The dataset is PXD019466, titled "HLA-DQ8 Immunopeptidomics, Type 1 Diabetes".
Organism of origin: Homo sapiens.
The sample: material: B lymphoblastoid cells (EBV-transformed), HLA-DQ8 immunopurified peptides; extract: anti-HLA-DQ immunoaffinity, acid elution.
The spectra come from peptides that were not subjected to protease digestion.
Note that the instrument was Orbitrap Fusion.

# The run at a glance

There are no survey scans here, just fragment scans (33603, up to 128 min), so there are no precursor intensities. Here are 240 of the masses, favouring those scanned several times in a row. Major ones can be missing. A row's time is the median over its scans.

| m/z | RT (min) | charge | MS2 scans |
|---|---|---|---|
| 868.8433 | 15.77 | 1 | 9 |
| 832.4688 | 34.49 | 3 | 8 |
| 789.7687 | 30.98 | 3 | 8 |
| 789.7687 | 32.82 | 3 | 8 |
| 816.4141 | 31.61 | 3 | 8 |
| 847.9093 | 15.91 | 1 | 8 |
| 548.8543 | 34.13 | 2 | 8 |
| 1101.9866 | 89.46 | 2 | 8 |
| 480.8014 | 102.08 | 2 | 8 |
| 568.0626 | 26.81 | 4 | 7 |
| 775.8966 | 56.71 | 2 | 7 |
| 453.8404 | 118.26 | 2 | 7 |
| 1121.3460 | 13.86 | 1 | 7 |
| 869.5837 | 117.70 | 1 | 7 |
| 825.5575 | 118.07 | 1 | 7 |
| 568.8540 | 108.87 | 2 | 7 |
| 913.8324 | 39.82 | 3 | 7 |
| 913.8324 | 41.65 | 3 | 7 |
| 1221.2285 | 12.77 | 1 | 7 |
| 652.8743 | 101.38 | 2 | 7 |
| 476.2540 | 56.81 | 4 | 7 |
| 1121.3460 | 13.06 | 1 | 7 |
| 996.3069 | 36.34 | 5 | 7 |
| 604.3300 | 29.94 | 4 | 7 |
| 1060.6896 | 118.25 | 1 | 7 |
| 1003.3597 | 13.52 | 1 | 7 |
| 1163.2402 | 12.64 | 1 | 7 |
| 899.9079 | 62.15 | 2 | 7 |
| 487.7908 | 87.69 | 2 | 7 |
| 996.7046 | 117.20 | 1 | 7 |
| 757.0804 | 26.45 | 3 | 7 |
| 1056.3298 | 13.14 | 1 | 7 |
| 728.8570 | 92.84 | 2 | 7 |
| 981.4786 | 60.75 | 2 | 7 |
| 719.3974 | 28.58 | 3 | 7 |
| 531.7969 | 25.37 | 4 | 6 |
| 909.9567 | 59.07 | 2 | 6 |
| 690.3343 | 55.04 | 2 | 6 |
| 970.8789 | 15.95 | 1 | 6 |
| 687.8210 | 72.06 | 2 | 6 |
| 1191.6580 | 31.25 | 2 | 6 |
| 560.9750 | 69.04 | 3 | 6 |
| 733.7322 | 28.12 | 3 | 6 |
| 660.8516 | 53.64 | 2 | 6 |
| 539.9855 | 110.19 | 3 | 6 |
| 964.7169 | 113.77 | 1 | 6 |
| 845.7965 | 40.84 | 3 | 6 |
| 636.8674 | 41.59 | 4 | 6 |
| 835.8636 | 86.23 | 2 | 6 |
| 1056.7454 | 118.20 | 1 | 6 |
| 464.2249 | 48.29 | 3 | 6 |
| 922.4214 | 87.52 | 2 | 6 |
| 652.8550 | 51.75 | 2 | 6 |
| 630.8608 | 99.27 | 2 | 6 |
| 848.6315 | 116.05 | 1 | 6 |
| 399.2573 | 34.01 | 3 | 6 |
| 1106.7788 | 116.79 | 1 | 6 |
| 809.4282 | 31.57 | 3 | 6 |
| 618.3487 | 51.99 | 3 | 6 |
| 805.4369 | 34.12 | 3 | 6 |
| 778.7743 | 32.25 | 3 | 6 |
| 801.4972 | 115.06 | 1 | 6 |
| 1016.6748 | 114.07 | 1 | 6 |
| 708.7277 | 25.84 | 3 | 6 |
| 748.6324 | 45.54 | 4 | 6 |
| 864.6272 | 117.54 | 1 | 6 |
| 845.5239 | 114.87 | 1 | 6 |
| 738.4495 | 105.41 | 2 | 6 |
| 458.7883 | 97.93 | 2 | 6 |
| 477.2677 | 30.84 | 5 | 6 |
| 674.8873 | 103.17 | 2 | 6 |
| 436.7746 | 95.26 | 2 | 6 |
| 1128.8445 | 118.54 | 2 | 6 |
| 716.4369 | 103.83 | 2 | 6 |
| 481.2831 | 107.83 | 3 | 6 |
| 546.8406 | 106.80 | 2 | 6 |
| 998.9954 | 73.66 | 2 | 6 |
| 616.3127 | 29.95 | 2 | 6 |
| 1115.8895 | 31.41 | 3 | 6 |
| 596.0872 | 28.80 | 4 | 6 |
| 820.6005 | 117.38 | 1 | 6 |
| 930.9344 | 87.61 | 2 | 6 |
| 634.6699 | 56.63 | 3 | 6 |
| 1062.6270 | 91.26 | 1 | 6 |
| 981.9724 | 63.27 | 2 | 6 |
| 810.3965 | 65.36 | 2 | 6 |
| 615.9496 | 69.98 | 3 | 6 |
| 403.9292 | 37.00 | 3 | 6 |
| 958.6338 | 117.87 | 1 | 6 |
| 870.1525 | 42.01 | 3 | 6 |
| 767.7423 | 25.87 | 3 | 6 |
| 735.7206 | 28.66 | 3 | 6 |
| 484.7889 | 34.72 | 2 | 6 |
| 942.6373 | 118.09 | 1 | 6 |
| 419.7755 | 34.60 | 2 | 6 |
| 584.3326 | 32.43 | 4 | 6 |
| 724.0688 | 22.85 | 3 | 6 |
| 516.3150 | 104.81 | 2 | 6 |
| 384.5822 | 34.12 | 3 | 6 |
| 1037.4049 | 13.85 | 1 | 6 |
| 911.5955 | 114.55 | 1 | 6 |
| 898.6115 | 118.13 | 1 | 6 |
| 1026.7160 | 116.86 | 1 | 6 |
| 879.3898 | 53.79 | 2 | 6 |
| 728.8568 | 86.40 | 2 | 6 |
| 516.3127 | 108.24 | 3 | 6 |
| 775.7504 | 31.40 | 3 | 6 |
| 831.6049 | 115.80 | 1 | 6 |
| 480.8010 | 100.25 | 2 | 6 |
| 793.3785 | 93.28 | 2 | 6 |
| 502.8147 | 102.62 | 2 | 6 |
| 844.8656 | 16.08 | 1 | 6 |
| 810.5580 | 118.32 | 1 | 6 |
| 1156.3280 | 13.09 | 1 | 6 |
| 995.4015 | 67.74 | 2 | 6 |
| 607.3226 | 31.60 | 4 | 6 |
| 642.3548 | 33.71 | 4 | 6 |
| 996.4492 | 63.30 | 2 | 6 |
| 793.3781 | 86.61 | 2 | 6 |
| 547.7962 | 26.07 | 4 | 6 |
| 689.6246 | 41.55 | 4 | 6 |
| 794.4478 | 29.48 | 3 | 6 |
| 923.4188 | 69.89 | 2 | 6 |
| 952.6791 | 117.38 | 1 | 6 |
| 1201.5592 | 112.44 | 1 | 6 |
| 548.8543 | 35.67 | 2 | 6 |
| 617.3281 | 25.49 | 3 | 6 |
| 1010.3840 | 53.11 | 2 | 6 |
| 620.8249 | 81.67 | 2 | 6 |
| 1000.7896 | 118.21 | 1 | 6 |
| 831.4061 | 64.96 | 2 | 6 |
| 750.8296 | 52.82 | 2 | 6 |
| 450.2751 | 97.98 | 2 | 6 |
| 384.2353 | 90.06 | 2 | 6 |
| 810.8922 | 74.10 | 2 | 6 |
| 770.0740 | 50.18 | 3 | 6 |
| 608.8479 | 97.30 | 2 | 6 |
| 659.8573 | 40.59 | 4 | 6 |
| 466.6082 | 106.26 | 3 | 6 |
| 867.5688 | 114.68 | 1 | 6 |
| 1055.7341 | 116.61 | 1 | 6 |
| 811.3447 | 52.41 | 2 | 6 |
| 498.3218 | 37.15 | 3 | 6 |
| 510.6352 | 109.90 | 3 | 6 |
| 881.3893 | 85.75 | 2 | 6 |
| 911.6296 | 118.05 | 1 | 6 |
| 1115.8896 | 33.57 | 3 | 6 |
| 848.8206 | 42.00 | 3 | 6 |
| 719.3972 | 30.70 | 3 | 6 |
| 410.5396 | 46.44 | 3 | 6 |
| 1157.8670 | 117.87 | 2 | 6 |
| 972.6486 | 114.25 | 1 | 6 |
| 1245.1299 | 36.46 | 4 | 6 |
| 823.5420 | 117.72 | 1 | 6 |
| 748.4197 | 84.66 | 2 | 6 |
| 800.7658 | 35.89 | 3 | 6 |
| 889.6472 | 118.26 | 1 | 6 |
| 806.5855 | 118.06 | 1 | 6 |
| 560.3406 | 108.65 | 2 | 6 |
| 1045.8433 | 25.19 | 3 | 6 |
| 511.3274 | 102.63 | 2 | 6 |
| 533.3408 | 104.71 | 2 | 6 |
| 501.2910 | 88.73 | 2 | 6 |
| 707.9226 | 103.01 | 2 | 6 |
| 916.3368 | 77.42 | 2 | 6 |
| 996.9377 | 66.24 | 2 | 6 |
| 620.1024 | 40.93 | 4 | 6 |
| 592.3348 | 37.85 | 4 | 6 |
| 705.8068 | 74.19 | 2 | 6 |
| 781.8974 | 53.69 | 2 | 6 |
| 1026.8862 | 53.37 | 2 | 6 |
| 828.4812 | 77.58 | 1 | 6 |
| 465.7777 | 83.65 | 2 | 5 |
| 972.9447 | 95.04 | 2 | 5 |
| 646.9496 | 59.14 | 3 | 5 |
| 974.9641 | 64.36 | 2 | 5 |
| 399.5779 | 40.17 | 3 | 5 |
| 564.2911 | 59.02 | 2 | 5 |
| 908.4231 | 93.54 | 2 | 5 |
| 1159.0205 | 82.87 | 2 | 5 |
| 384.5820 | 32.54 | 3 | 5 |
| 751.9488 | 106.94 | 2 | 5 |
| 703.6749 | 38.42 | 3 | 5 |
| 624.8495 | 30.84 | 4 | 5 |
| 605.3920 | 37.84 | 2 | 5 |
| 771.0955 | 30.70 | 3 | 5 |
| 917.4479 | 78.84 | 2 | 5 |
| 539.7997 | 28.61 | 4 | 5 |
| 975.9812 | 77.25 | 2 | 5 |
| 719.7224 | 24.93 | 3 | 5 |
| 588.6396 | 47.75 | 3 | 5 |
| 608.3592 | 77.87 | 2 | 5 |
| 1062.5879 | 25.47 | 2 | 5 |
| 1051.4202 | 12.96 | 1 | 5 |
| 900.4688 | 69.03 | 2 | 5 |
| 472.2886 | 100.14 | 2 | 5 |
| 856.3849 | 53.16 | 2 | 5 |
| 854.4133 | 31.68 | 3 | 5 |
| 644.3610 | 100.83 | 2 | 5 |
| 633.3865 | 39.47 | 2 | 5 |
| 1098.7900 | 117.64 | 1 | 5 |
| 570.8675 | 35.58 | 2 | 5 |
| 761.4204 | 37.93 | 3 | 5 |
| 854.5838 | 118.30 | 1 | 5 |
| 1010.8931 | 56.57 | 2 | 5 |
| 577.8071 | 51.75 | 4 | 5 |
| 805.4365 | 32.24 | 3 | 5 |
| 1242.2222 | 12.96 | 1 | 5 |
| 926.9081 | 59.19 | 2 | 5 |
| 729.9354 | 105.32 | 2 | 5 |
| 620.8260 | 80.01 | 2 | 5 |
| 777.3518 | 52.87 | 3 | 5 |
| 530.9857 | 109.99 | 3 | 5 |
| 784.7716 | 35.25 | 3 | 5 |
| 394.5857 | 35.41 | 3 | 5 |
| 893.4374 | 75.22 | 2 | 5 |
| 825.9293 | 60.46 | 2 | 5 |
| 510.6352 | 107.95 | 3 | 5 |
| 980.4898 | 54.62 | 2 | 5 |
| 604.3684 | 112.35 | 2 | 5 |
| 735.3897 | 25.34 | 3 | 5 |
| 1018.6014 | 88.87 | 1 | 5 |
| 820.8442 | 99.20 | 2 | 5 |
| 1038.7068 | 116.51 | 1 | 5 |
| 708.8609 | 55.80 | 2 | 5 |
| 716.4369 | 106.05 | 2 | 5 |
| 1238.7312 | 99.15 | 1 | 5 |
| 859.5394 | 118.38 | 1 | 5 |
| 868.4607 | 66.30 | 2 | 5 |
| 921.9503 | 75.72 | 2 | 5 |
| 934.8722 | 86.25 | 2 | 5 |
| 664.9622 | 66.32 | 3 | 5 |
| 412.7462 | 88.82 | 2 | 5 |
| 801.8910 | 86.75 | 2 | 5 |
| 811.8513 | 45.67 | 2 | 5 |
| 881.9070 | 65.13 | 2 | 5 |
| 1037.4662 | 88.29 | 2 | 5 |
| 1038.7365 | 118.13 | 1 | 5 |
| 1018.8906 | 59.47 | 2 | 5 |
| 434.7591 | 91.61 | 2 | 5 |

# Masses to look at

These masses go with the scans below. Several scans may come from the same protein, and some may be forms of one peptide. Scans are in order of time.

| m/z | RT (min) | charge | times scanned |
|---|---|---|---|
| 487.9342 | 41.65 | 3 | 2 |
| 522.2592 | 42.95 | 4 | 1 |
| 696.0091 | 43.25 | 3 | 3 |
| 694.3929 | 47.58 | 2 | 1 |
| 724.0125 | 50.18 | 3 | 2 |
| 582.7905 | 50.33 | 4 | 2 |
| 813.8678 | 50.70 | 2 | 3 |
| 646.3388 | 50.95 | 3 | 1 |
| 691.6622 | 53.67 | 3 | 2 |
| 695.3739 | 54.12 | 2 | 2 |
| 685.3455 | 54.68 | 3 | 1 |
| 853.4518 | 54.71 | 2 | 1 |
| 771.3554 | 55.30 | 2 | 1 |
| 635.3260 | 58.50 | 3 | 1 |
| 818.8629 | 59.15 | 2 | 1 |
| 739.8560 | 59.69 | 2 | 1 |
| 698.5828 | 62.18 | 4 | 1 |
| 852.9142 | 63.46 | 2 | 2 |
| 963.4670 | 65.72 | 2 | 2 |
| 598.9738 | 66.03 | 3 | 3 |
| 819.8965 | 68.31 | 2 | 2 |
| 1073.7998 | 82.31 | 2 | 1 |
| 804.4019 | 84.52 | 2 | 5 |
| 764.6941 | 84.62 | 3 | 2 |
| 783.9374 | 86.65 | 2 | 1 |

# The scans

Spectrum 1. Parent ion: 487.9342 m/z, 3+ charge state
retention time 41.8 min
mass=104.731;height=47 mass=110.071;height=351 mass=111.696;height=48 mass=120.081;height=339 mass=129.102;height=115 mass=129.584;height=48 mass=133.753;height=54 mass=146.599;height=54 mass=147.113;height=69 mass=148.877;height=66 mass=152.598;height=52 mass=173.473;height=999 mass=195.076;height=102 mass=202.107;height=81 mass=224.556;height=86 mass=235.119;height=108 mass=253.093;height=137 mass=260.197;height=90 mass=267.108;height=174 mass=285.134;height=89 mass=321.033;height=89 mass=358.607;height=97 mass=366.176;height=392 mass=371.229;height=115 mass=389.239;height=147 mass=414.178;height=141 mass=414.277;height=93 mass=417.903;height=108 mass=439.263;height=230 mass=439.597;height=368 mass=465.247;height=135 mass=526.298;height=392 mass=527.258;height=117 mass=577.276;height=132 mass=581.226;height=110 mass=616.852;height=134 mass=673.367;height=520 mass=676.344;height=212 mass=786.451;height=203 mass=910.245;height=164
Rank 1: NPHDIVIFHELK, probability 0.99
Assigned peaks:
110.071	immonium H
120.081	immonium F
129.102	y1-18
147.113	y1
195.076	b2-17
235.119	internal PH
253.093	internal HD
260.197	y2
267.108	internal HE
285.134	internal FH
366.176	internal HDI
371.229	y3-18
389.239	y3
414.178	internal FHE
465.247	internal HDIV
526.298	y4
527.258	internal IFHE
577.276	b5
673.367	y5
676.344	b6
786.451	y6

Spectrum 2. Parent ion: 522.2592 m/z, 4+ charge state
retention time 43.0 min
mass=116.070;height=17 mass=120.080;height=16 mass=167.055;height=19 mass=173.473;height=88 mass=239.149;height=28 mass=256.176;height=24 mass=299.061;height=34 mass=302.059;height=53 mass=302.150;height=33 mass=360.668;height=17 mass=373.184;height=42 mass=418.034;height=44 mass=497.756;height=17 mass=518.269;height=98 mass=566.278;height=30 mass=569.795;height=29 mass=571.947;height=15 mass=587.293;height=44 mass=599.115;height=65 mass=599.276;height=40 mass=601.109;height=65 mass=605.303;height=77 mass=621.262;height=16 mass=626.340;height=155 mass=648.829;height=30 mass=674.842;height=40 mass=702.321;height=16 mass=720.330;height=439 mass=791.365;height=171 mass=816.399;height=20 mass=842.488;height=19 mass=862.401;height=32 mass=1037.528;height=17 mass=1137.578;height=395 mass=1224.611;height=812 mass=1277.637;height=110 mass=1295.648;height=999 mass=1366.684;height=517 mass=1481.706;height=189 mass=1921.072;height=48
Rank 1: VRFDSDAASPREEPRAPW, probability 0.99
Assigned peaks:
120.080	b2-17^2
239.149	b2-17
256.176	b2
302.150	y2
360.668	b6^2
373.184	y3
518.269	b4
571.947	b15^3
587.293	b5-18
605.303	b5
626.340	y5
674.842	y12-18^2
702.321	b6-18
720.330	b6
791.365	b7
862.401	b8
1137.578	y9
1224.611	y10
1277.637	y11-18
1295.648	y11
1366.684	y12
1481.706	y13

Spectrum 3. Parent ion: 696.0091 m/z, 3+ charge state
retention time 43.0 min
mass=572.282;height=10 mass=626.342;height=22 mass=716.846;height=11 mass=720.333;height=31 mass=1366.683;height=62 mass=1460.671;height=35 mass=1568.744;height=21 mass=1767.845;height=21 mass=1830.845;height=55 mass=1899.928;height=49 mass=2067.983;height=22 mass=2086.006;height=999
The same neutral mass as scan 2, at another charge and at about the same time. The peaks in common include scan 2's b6, y5 and y12.
Rank 1: VRFDSDAASPREEPRAPW, probability 0.60
Assigned peaks:
626.342	y5
720.333	b6
1366.683	y12
1460.671	b13
1568.744	y14
1767.845	b16-17
1830.845	y16
2086.006	precursor

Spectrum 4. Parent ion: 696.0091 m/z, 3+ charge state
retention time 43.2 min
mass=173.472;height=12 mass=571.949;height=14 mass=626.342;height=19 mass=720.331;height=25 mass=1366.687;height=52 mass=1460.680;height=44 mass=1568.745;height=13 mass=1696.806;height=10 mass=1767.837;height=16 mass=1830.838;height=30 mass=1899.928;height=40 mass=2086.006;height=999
Same neutral mass as scan 2, at another charge and at about the same time. Shared peaks include that scan's b6, y5 and y12.
Rank 1: VRFDSDAASPREEPRAPW, probability 0.60
Assigned peaks:
626.342	y5
720.331	b6
1366.687	y12
1460.680	b13
1568.745	y14
1696.806	b15-17
1767.837	b16-17
1830.838	y16
2086.006	precursor

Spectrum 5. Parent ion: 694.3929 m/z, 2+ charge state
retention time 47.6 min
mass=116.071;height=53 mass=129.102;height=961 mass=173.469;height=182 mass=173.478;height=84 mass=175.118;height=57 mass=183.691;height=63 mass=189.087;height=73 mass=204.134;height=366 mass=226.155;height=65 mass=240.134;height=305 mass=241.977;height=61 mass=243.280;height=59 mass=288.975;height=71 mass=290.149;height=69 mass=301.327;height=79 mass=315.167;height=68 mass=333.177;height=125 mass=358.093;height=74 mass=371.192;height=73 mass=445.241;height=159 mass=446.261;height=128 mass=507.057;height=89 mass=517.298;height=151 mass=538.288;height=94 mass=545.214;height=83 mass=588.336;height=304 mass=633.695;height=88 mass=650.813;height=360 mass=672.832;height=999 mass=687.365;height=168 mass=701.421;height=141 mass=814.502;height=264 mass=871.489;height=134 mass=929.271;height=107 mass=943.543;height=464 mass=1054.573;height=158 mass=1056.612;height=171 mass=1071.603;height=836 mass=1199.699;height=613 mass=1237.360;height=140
Rank 1: STKQEILAALEKG, probability 0.99
Assigned peaks:
189.087	b2
204.134	y2
315.167	y3-18
333.177	y3
371.192	internal QEI
445.241	b4
446.261	y4
517.298	y5
588.336	y6
687.365	b6
701.421	y7
814.502	y8
871.489	b8
943.543	y9
1054.573	y10-17
1071.603	y10
1199.699	y11

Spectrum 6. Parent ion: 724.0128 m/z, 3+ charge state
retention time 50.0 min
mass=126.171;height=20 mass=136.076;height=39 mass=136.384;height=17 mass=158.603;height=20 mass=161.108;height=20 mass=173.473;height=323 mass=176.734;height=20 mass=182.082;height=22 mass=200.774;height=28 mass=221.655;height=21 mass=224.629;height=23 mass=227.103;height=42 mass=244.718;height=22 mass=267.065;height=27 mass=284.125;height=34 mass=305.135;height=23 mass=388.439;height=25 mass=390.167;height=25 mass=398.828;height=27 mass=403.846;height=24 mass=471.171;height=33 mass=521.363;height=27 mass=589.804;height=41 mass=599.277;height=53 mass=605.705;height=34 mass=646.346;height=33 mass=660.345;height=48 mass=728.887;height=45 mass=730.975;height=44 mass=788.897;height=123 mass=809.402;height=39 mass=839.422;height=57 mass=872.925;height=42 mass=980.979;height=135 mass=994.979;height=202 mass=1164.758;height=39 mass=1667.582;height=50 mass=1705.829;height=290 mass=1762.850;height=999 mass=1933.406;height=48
Rank 1: SPREEPRAPWIEQEGPEY, probability 0.90
Assigned peaks:
136.076	immonium Y
182.082	y1
227.103	internal EP
284.125	internal EGP
390.167	y3-18
599.277	b5
660.345	b11^2
788.897	b13^2
872.925	b15-18^2
994.979	b17^2
1705.829	b14
1762.850	b15

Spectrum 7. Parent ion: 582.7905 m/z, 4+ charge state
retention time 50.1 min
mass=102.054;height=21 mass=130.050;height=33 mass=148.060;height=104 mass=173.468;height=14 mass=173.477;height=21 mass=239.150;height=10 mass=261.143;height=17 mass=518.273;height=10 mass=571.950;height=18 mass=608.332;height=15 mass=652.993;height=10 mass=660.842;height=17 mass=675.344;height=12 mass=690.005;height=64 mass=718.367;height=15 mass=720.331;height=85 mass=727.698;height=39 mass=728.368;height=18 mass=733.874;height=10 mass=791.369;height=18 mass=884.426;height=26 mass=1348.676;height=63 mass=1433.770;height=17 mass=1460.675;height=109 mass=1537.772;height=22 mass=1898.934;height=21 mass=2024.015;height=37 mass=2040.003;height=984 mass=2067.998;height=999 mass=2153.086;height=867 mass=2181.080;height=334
Compared with scan 2, the neutral mass is about 242.13 Da heavier. Shared peaks include that scan's b4, b6, b7 and b15^3. Shifted by that mass: that scan's y11 to 1537.772 (y13 here).
Rank 1: VRFDSDAASPREEPRAPWIE, probability 0.90
Assigned peaks:
102.054	immonium E
130.050	y1-18
148.060	y1
239.150	b2-17
261.143	y2
518.273	b4
571.950	b15^3
608.332	internal PRAPW
690.005	b18^3
720.331	b6
727.698	b19^3
733.874	y12^2
791.369	b7
884.426	b16-17^2
1460.675	b13
1537.772	y13
2040.003	a18
2067.998	b18
2153.086	a19
2181.080	b19

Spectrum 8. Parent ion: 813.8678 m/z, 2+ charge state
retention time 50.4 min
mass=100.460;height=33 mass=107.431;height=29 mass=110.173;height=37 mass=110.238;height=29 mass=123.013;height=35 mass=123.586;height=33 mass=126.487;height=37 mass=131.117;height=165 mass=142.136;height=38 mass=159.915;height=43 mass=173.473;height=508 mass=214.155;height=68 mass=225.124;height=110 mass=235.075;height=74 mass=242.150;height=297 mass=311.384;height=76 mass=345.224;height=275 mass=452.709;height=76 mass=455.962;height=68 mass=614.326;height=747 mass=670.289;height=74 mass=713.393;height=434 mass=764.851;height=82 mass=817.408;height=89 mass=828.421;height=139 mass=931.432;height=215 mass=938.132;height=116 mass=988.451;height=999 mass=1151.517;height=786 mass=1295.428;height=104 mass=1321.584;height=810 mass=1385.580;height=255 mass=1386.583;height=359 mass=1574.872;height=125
Rank 1: LQSM[+15.9949]YGCDVGPDGRL, probability 0.99
Assigned peaks:
214.155	a2
225.124	b2-17
235.075	internal SM[+15.9949]
242.150	b2
345.224	y3
614.326	y6
713.393	y7
828.421	y8
931.432	y9
988.451	y10
1151.517	y11
1321.584	y13-64
1385.580	y13
1386.583	y13+i

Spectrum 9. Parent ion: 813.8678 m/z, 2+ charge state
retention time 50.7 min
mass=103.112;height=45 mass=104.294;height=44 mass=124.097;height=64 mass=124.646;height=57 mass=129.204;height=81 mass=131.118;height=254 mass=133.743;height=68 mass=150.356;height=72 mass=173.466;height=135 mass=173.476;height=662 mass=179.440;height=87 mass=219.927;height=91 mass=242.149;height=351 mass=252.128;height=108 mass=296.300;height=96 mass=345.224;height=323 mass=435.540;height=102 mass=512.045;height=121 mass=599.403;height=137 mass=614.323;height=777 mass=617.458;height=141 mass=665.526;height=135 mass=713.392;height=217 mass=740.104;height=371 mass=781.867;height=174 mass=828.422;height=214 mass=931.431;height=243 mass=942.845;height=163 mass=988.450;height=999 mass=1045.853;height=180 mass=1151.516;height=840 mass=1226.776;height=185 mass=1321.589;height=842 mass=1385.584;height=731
Same precursor as scan 8 and at about the same time. The peaks in common include scan 8's y3, y6, y7, y8, y9, y10, y11 and y13.
Rank 1: LQSM[+15.9949]YGCDVGPDGRL, probability 0.99
Assigned peaks:
242.149	b2
345.224	y3
614.323	y6
713.392	y7
781.867	precursor-64^2
828.422	y8
931.431	y9
988.450	y10
1151.516	y11
1321.589	y13-64
1385.584	y13

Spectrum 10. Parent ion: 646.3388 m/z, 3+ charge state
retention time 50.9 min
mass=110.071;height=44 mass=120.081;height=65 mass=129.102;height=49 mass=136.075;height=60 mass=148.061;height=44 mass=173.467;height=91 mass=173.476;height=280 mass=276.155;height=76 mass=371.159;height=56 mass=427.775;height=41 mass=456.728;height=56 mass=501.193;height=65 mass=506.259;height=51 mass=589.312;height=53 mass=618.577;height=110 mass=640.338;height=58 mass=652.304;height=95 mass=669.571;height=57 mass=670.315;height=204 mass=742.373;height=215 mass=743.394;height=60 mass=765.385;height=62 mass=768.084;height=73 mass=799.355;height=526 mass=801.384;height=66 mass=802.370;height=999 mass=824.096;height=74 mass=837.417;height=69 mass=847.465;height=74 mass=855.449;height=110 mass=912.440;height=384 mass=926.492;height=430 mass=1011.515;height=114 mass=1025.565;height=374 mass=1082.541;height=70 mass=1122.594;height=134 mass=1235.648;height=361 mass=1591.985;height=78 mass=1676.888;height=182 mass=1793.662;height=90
Rank 1: DQQEKLLAVIEEQHKE, probability 0.99
Assigned peaks:
110.071	immonium H
148.061	y1
276.155	y2
456.728	y7^2
501.193	b4
506.259	y8^2
589.312	y10-18^2
640.338	precursor-18^3
652.304	y5-18
670.315	y5
742.373	b6
799.355	y6
847.465	y14^2
855.449	b7
912.440	y7
926.492	b8
1011.515	y8
1025.565	b9
1082.541	y9
1676.888	y14-17

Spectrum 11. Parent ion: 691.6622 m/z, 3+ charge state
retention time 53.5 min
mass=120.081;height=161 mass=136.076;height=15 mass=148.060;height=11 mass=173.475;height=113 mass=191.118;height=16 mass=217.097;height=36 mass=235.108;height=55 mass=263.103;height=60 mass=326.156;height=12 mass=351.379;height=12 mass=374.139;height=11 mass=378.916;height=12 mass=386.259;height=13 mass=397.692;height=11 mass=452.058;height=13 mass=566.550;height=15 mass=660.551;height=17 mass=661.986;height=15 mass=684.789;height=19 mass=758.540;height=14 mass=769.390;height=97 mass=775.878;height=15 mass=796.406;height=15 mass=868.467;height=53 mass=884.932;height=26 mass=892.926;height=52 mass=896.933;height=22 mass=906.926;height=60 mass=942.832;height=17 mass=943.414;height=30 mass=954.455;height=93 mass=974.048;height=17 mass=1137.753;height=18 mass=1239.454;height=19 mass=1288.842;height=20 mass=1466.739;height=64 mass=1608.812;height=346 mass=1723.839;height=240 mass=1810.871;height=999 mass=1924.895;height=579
Rank 1: FDSDAASPREEPRAPWIE, probability 0.90
Assigned peaks:
120.081	immonium F
148.060	y1
235.108	a2
263.103	b2
769.390	y13^2
868.467	y7
896.933	y16-18^2
906.926	b16^2
954.455	b17-18^2
1466.739	y12
1608.812	y14
1723.839	y15
1810.871	y16

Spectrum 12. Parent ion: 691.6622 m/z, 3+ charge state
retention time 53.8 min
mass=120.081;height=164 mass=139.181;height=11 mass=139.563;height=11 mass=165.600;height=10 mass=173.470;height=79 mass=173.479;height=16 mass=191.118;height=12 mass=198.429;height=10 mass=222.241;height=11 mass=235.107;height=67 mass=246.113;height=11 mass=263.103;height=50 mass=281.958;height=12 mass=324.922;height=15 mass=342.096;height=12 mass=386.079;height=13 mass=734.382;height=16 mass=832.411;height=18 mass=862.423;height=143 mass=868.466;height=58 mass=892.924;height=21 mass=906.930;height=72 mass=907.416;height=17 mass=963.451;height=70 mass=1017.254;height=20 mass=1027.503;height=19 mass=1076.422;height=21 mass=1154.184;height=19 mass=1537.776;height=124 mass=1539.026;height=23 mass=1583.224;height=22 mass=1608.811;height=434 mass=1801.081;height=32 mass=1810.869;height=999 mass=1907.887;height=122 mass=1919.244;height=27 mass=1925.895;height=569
The same precursor as scan 11 and at about the same time. Recurring here: scan 11's b2, y7, y14 and y16.
Rank 1: FDSDAASPREEPRAPWIE, probability 0.90
Assigned peaks:
120.081	immonium F
235.107	a2
263.103	b2
862.423	y15^2
868.466	y7
963.451	b17^2
1537.776	y13
1608.811	y14
1810.869	y16
1907.887	b17-18

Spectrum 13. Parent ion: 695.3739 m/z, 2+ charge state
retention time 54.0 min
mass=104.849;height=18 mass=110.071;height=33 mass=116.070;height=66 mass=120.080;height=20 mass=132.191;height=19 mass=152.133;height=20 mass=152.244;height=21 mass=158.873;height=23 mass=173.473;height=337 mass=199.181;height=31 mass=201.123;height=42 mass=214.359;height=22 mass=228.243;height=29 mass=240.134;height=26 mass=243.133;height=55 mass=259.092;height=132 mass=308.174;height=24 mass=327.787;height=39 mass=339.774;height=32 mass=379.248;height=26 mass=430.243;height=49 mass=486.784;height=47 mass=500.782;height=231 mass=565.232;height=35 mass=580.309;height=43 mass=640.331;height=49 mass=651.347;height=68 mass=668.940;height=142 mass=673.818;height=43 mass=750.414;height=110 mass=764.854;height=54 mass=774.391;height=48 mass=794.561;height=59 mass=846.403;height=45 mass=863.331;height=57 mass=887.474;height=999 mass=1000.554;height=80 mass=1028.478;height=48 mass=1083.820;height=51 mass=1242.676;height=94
Rank 1: ISLEHAVHIIEE, probability 0.99
Assigned peaks:
110.071	immonium H
201.123	b2
243.133	internal LE
259.092	y2-18
308.174	internal HAV
500.782	b9^2
580.309	b5
640.331	y5
651.347	b6
750.414	b7
887.474	b8
1000.554	b9
1242.676	b11

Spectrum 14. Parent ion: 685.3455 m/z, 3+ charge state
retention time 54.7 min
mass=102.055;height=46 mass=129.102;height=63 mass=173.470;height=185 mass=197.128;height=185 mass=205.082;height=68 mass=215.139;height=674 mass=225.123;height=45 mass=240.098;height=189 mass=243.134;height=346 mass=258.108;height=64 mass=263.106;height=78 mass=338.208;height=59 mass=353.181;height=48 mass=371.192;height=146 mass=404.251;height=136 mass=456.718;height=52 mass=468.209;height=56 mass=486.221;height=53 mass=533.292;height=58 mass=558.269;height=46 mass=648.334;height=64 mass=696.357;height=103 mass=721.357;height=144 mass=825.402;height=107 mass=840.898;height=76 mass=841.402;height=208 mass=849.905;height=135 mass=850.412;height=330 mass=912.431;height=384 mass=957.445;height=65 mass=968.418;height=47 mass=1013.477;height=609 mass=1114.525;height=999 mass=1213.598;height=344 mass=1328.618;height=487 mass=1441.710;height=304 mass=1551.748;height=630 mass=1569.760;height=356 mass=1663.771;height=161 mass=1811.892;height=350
Rank 1: EIIEQLDVTTSEYEKEK, probability 0.99
Assigned peaks:
102.055	a1
129.102	y1-18
215.139	a2
225.123	b2-18
240.098	internal EQ-18
243.134	b2
258.108	internal EQ
338.208	b3-18
353.181	internal IEQ-18
371.192	internal IEQ
404.251	y3
456.718	y7^2
486.221	internal EQLD
533.292	y4
696.357	y5
721.357	y12^2
825.402	y6
840.898	y14-18^2
841.402	y14-17^2
849.905	y14^2
912.431	y7
1013.477	y8
1114.525	y9
1213.598	y10
1328.618	y11
1441.710	y12
1551.748	y13-18
1569.760	y13
1811.892	y15

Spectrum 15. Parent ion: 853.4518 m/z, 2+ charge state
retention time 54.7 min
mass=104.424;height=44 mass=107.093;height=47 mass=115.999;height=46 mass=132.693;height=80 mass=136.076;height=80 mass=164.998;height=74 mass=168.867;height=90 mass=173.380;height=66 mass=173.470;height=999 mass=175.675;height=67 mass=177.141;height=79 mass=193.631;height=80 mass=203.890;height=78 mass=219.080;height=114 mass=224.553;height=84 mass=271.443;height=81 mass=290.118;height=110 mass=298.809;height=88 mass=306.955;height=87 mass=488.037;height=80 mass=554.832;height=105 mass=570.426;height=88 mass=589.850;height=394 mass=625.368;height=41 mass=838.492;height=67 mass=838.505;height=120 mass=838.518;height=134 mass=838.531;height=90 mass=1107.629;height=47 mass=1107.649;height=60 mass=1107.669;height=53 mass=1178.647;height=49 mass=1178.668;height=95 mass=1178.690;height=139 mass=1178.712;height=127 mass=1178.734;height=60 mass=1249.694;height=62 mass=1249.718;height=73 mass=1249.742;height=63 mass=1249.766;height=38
Rank 1: ILRVINEPTAAAM[+15.9949]AYG, probability 0.90
Assigned peaks:
136.076	immonium Y
290.118	internal AAM[+15.9949]
589.850	b11^2
625.368	b12^2
838.518	b7
1107.649	b10
1178.690	b11
1249.718	b12

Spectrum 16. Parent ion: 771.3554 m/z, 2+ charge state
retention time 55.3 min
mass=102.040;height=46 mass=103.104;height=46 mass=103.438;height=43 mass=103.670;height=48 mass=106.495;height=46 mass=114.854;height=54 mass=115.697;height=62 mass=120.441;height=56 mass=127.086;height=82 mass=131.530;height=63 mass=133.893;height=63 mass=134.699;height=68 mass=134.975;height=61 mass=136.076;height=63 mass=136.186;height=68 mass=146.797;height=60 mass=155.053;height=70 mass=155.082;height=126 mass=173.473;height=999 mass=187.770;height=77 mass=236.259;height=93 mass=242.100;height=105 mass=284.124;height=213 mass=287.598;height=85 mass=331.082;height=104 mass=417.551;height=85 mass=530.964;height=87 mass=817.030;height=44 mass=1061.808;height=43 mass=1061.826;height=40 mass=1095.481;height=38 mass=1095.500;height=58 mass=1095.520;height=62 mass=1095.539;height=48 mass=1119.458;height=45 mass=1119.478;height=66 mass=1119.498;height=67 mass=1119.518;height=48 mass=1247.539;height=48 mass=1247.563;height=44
Rank 1: GPEYWDRNTQIY, probability 0.90
Assigned peaks:
127.086	a2
136.076	immonium Y
155.082	b2
284.124	b3
1095.520	y8
1119.478	b9
1247.539	b10

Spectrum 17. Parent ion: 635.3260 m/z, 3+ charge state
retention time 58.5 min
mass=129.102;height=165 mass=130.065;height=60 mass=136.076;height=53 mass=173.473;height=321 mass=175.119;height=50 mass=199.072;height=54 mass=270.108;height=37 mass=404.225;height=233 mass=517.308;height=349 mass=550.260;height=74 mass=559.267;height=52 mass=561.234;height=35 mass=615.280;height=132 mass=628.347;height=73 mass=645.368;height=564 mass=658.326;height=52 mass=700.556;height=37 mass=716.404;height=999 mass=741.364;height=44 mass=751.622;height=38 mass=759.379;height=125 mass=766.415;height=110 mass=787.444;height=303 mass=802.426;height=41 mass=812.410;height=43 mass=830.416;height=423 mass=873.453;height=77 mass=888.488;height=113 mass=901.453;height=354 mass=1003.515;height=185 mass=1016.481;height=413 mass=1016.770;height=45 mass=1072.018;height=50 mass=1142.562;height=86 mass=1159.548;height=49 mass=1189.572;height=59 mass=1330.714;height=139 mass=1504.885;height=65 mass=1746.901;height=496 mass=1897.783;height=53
Rank 1: DLRSWTAADTAAQITQR, probability 0.99
Assigned peaks:
175.119	y1
404.225	y3
517.308	y4
550.260	b10-18^2
559.267	b10^2
628.347	y5-17
645.368	y5
658.326	b5
716.404	y6
741.364	b6-18
759.379	b6
787.444	y7
802.426	a7
812.410	b7-18
830.416	b7
873.453	a8
888.488	y8
901.453	b8
1003.515	y9
1016.481	b9

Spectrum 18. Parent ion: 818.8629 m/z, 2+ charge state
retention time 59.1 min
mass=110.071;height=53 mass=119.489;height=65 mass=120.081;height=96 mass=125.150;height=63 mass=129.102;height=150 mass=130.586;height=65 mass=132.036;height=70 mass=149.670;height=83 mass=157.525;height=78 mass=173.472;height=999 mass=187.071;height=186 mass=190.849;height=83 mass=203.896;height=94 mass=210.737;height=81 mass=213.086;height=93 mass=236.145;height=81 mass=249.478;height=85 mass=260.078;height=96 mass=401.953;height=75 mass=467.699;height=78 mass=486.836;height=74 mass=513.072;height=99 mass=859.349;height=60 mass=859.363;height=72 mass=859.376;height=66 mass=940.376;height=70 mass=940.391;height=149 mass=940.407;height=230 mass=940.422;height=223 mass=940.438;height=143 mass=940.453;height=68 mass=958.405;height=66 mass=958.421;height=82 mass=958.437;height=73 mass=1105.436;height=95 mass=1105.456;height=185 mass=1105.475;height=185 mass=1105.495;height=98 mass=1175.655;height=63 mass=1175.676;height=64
Rank 1: DPAHSYTSVM[+15.9949]VDGEL, probability 0.90
Assigned peaks:
110.071	immonium H
213.086	b2
859.363	b8
940.422	b9-18
958.421	b9
1105.456	b10

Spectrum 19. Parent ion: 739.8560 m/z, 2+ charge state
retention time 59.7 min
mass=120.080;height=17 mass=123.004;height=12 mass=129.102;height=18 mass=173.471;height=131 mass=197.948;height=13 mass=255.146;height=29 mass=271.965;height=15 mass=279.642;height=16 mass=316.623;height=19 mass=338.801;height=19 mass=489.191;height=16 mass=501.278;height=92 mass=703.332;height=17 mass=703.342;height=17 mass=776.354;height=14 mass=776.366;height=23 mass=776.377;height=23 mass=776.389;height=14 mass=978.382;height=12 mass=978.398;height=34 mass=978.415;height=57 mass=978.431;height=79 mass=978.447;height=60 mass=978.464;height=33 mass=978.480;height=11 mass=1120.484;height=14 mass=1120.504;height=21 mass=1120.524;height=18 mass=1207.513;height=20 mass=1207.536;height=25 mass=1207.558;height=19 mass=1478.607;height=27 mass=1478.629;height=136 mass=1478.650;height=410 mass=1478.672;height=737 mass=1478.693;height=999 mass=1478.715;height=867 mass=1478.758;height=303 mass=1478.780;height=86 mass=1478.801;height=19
Rank 1: [-17.0265]-QFVRFDSDAASPR, probability 0.90
Assigned peaks:
120.080	immonium F
255.146	y2-17
501.278	y5
703.332	y7
776.377	b6
978.431	b8
1120.504	b10
1207.536	b11
1478.693	precursor

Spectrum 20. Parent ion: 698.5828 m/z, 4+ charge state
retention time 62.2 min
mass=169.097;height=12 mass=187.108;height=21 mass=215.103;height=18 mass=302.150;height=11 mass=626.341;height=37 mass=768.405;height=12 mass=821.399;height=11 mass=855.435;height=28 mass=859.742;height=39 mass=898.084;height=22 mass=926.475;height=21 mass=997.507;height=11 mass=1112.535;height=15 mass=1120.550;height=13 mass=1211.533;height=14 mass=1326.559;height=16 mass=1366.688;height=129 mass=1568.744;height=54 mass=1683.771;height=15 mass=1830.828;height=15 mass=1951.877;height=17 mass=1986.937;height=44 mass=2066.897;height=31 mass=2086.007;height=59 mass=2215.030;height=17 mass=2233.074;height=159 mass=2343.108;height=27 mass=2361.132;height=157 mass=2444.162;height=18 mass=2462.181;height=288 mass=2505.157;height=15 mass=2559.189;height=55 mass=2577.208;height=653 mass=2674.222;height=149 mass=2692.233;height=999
Relative to scan 2, the neutral mass is about 705.29 Da heavier. Recurring here: scan 2's y2, y5 and y12.
Rank 1: VDDTQFVRFDSDAASPREEPRAPW, probability 0.99
Assigned peaks:
169.097	internal AP
187.108	a2
215.103	b2
302.150	y2
626.341	y5
821.399	y21^3
859.742	y22^3
898.084	y23^3
1120.550	y9-17
1366.688	y12
1568.744	y14
1683.771	y15
1830.828	y16
1986.937	y17
2086.007	y18
2233.074	y19
2343.108	y20-18
2361.132	y20
2444.162	y21-18
2462.181	y21
2559.189	y22-18
2577.208	y22
2674.222	y23-18
2692.233	y23

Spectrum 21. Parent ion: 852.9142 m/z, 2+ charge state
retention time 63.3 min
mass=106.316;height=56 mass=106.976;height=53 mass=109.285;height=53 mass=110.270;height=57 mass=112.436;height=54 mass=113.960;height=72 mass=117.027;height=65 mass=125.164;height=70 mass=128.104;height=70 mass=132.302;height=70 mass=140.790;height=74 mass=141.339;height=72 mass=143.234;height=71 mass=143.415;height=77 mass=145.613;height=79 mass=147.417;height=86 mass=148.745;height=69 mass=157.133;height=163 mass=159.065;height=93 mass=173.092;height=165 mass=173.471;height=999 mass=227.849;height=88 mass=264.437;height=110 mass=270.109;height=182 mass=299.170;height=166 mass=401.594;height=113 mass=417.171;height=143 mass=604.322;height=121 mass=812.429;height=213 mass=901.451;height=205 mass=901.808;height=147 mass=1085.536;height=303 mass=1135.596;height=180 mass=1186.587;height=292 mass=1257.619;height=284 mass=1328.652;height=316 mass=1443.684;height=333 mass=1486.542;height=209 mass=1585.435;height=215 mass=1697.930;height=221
Rank 1: ALNEDLRSWTAADTAA, probability 0.90
Assigned peaks:
157.133	a2
299.170	b3
812.429	b7
1085.536	b9
1186.587	b10
1257.619	b11
1328.652	b12
1443.684	b13

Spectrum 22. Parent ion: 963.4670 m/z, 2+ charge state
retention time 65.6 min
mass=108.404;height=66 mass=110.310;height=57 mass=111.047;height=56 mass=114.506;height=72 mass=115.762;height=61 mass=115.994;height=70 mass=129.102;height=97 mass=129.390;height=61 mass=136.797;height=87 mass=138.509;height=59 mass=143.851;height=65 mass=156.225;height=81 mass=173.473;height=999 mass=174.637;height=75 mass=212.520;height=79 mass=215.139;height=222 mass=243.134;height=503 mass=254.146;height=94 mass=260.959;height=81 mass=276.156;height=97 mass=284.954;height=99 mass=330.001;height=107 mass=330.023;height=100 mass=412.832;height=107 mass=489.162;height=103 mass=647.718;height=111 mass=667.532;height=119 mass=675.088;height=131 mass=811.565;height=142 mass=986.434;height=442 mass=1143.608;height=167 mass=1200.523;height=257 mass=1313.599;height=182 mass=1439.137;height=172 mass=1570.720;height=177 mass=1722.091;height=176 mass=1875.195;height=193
Relative to scan 14, this peptide measures about 128.10 Da lighter. Recurring here: that scan's b2. Shifted by that mass: that scan's y3 to 276.156 (y2 here), y9 to 986.434 (y8 here), y11 to 1200.523 (y10 here), y12 to 1313.599 (y11 here).
Rank 1: EIIEQLDVTTSEYEKE, probability 0.90
Assigned peaks:
215.139	a2
243.134	b2
276.156	y2
986.434	y8
1200.523	y10
1313.599	y11
1570.720	y13

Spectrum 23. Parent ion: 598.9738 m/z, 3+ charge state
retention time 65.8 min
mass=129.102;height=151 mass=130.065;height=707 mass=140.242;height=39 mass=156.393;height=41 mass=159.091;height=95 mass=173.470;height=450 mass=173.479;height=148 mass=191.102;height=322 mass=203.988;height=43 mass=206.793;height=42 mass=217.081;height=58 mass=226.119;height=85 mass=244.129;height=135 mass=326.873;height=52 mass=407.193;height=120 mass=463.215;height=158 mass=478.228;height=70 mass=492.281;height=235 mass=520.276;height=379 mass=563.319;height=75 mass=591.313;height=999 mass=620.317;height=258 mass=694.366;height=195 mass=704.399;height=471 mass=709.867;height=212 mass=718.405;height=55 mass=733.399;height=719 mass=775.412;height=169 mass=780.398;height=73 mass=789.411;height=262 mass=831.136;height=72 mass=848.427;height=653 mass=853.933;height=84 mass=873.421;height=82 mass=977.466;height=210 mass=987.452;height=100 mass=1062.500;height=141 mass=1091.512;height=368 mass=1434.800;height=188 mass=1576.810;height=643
Rank 1: KDYIALNEDLRSWTA, probability 0.50; KDYLALNEDLRSWTA, probability 0.50
Mass alone cannot separate the I and L versions.
Assigned peaks (first sequence):
159.091	immonium W
191.102	y2
226.119	b2-18
244.129	b2
407.193	b3
463.215	internal DYIA
492.281	a4
520.276	b4
563.319	a5
591.313	b5
620.317	y5
704.399	b6
709.867	b12^2
733.399	y6
848.427	y7
977.466	y8
1062.500	b9
1091.512	y9

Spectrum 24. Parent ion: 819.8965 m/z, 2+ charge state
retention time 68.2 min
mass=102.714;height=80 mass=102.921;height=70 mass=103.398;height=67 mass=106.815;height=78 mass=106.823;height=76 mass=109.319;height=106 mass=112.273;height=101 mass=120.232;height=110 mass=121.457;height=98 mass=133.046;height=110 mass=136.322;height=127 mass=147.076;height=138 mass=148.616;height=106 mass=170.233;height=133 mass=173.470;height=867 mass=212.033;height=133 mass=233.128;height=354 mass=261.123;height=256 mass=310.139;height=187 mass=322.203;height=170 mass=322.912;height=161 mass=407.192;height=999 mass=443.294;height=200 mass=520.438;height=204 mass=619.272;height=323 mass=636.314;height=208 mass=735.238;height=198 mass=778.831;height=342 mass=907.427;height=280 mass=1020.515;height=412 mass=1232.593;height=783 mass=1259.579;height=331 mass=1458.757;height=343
Rank 1: AALEKGCSFLPDPYQ, probability 0.90
Assigned peaks:
147.076	y1
310.139	y2
407.192	y3
619.272	y5
907.427	b9
1020.515	b10
1232.593	b12

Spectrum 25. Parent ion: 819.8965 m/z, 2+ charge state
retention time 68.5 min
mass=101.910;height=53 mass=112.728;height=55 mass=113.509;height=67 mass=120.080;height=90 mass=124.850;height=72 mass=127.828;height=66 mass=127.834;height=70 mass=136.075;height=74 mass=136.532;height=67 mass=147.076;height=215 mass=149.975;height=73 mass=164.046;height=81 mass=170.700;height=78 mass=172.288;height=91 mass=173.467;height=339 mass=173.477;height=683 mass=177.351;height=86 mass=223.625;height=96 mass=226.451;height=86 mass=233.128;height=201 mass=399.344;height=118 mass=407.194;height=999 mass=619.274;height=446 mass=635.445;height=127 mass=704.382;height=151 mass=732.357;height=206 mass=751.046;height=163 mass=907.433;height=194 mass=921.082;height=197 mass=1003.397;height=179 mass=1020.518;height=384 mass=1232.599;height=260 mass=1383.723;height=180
Same precursor as scan 24 and at about the same time. The peaks in common include that scan's b9, b10, b12, y1, y3 and y5.
Rank 1: AALEKGCSFLPDPYQ, probability 0.90
Assigned peaks:
120.080	immonium F
136.075	immonium Y
147.076	y1
407.194	y3
619.274	y5
732.357	y6
907.433	b9
1020.518	b10
1232.599	b12

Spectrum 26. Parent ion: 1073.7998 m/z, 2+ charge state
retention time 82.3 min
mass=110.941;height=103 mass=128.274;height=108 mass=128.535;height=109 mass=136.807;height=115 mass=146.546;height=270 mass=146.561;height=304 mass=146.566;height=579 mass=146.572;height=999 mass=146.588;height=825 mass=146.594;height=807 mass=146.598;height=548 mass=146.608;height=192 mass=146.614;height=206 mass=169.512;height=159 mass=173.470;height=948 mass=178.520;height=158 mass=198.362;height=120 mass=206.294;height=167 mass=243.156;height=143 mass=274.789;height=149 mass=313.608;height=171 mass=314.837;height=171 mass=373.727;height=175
Rank 1: no peptide assigned

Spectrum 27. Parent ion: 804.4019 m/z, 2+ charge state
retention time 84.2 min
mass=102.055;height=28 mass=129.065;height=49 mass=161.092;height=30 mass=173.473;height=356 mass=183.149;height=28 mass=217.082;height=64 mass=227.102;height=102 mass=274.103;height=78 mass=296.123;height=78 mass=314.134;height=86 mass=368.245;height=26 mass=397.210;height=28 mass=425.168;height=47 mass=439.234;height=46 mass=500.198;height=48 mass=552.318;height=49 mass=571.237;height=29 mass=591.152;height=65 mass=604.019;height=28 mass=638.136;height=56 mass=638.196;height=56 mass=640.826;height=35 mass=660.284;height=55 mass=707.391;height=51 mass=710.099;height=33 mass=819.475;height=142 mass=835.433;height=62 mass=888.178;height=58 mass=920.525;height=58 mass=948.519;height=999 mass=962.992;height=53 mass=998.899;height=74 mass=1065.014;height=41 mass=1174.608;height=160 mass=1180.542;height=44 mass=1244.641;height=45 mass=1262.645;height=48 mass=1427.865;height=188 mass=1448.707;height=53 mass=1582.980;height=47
Rank 1: LPPPFPGLEPESEGAA, probability 0.90
Assigned peaks:
102.055	immonium E
129.065	internal GA
161.092	y2
183.149	a2
217.082	internal ES
227.102	internal EP
274.103	internal SEG
296.123	internal PES-18
314.134	internal PES
397.210	internal PGLE
439.234	internal PPPF
500.198	internal PESEG
552.318	b5
571.237	internal PESEGA
660.284	y7
819.475	b8
920.525	a9
948.519	b9
1174.608	b11

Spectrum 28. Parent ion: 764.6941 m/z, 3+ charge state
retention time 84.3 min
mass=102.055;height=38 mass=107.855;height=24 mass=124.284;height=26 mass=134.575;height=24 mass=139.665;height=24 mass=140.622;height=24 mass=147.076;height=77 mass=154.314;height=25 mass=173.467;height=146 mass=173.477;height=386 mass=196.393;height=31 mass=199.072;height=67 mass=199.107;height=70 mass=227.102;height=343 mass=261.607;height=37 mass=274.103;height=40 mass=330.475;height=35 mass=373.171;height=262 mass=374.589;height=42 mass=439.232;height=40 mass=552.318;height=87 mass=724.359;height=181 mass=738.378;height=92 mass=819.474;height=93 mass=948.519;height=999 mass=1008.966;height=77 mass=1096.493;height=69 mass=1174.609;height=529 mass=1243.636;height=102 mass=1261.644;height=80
Against scan 27, this peptide measures about 684.27 Da heavier. The peaks in common include scan 27's b5, b8, b9 and b11.
Rank 1: LPPPFPGLEPESEGAAGGSEPEAG, probability 0.90
Assigned peaks:
102.055	immonium E
147.076	y2
199.107	internal EP-28
227.102	internal EP
274.103	internal SEG
373.171	y4
439.232	internal PPPF
552.318	b5
819.474	b8
948.519	b9
1174.609	b11
1243.636	b12-18
1261.644	b12

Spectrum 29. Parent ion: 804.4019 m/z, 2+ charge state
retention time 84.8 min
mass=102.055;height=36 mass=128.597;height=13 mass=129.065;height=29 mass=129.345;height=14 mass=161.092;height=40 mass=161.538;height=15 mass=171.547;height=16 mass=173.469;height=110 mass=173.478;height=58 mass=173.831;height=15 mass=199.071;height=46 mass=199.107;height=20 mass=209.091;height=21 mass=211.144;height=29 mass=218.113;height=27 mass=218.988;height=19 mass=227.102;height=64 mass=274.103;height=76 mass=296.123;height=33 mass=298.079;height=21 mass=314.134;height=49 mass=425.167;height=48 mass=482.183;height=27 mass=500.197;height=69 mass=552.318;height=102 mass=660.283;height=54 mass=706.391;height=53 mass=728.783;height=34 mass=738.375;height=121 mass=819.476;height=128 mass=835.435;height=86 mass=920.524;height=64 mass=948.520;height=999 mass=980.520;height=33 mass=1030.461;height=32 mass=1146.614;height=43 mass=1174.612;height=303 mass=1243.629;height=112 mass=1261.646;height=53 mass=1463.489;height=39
The same precursor as scan 27. Recurring here: scan 27's b5, b8, b9, b11, y2 and y7.
Rank 1: LPPPFPGLEPESEGAA, probability 0.99
Assigned peaks:
102.055	immonium E
129.065	internal GA
161.092	y2
199.107	internal EP-28
209.091	internal EP-18
211.144	b2
218.113	y3
227.102	internal EP
274.103	internal SEG
296.123	internal PES-18
314.134	internal PES
500.197	internal PESEG
552.318	b5
660.283	y7
706.391	b7
819.476	b8
920.524	a9
948.520	b9
1146.614	a11
1174.612	b11
1243.629	b12-18
1261.646	b12

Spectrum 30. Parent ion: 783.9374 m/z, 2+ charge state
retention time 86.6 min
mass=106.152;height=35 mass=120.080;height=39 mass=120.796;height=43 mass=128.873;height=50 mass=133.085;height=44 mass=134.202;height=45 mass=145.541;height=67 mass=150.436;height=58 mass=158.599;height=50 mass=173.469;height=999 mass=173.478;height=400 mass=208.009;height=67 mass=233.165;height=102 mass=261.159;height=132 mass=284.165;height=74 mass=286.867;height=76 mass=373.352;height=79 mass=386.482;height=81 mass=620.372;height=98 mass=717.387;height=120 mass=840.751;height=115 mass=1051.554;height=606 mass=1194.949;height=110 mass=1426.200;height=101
Rank 1: not identified

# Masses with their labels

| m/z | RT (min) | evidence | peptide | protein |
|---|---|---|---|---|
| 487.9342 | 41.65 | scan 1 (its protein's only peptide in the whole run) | NPHDIVIFHELK | LRP8 (rests on one peptide) |
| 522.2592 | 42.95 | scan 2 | VRFDSDAASPREEPRAPW | HLA-B |
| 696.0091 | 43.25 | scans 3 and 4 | VRFDSDAASPREEPRAPW (uncertain) | HLA-B, if the peptide is right |
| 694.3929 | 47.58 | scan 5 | STKQEILAALEKG | PSAP |
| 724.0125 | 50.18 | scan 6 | SPREEPRAPWIEQEGPEY | HLA-B |
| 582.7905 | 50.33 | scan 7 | VRFDSDAASPREEPRAPWIE | HLA-B |
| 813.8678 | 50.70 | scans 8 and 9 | LQSM[+15.9949]YGCDVGPDGRL | HLA-B |
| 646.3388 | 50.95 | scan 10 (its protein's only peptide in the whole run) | DQQEKLLAVIEEQHKE | SLC38A10 (rests on one peptide) |
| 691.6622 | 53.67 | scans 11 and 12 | FDSDAASPREEPRAPWIE | HLA-B |
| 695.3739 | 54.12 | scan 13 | ISLEHAVHIIEE | SEMA4D |
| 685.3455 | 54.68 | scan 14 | EIIEQLDVTTSEYEKEK | HSPD1 |
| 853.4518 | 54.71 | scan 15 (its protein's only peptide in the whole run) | ILRVINEPTAAAM[+15.9949]AYG | HSPA13 (rests on one peptide) |
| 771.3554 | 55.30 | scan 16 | GPEYWDRNTQIY | HLA-B |
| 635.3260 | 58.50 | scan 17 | DLRSWTAADTAAQITQR | HLA-B (or a close relative) |
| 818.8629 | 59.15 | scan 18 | DPAHSYTSVM[+15.9949]VDGEL | SEMA4D |
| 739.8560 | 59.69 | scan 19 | [-17.0265]-QFVRFDSDAASPR | HLA-B (or a close relative) |
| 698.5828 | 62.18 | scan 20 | VDDTQFVRFDSDAASPREEPRAPW | HLA-B |
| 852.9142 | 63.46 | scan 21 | ALNEDLRSWTAADTAA | HLA-B (or a close relative) |
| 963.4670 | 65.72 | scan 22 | EIIEQLDVTTSEYEKE | HSPD1 |
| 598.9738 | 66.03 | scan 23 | KDYIALNEDLRSWTA (I or L uncertain) | HLA-B (or a close relative) |
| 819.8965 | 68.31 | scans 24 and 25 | AALEKGCSFLPDPYQ | PSAP |
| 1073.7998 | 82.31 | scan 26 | unknown | - |
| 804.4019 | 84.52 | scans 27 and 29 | LPPPFPGLEPESEGAA | SNX1 |
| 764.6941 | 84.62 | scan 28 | LPPPFPGLEPESEGAAGGSEPEAG | SNX1 |
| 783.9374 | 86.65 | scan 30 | unknown | - |

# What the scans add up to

- Scans 2, 6, 7, 8, 9, 11, 12, 16, 17, 19, 20, 21 and 23: 11 peptides of HLA class I histocompatibility antigen, B alpha chain (HLA-B, P01889). These scans cover residues 52-91, 119-133 and 145-169 of its 362 residues. 4 of the peptides could also come from a close relative. Scans 3 and 4 may belong here too.
- Scans 5, 24 and 25: 2 peptides of Prosaposin (PSAP, P07602). These scans cover residues 427-448 of its 524 residues.
- Scans 13 and 18: 2 peptides of Semaphorin-4D (SEMA4D, Q92854). These scans cover residues 159-173 and 452-463 of its 862 residues.
- Scans 14 and 22: 2 peptides of 60 kDa heat shock protein, mitochondrial (HSPD1, P10809). These scans cover residues 373-389 of its 573 residues.
- Scans 27, 28 and 29: 2 peptides of Sorting nexin-1 (SNX1, Q13596). These scans cover residues 14-37 of its 522 residues.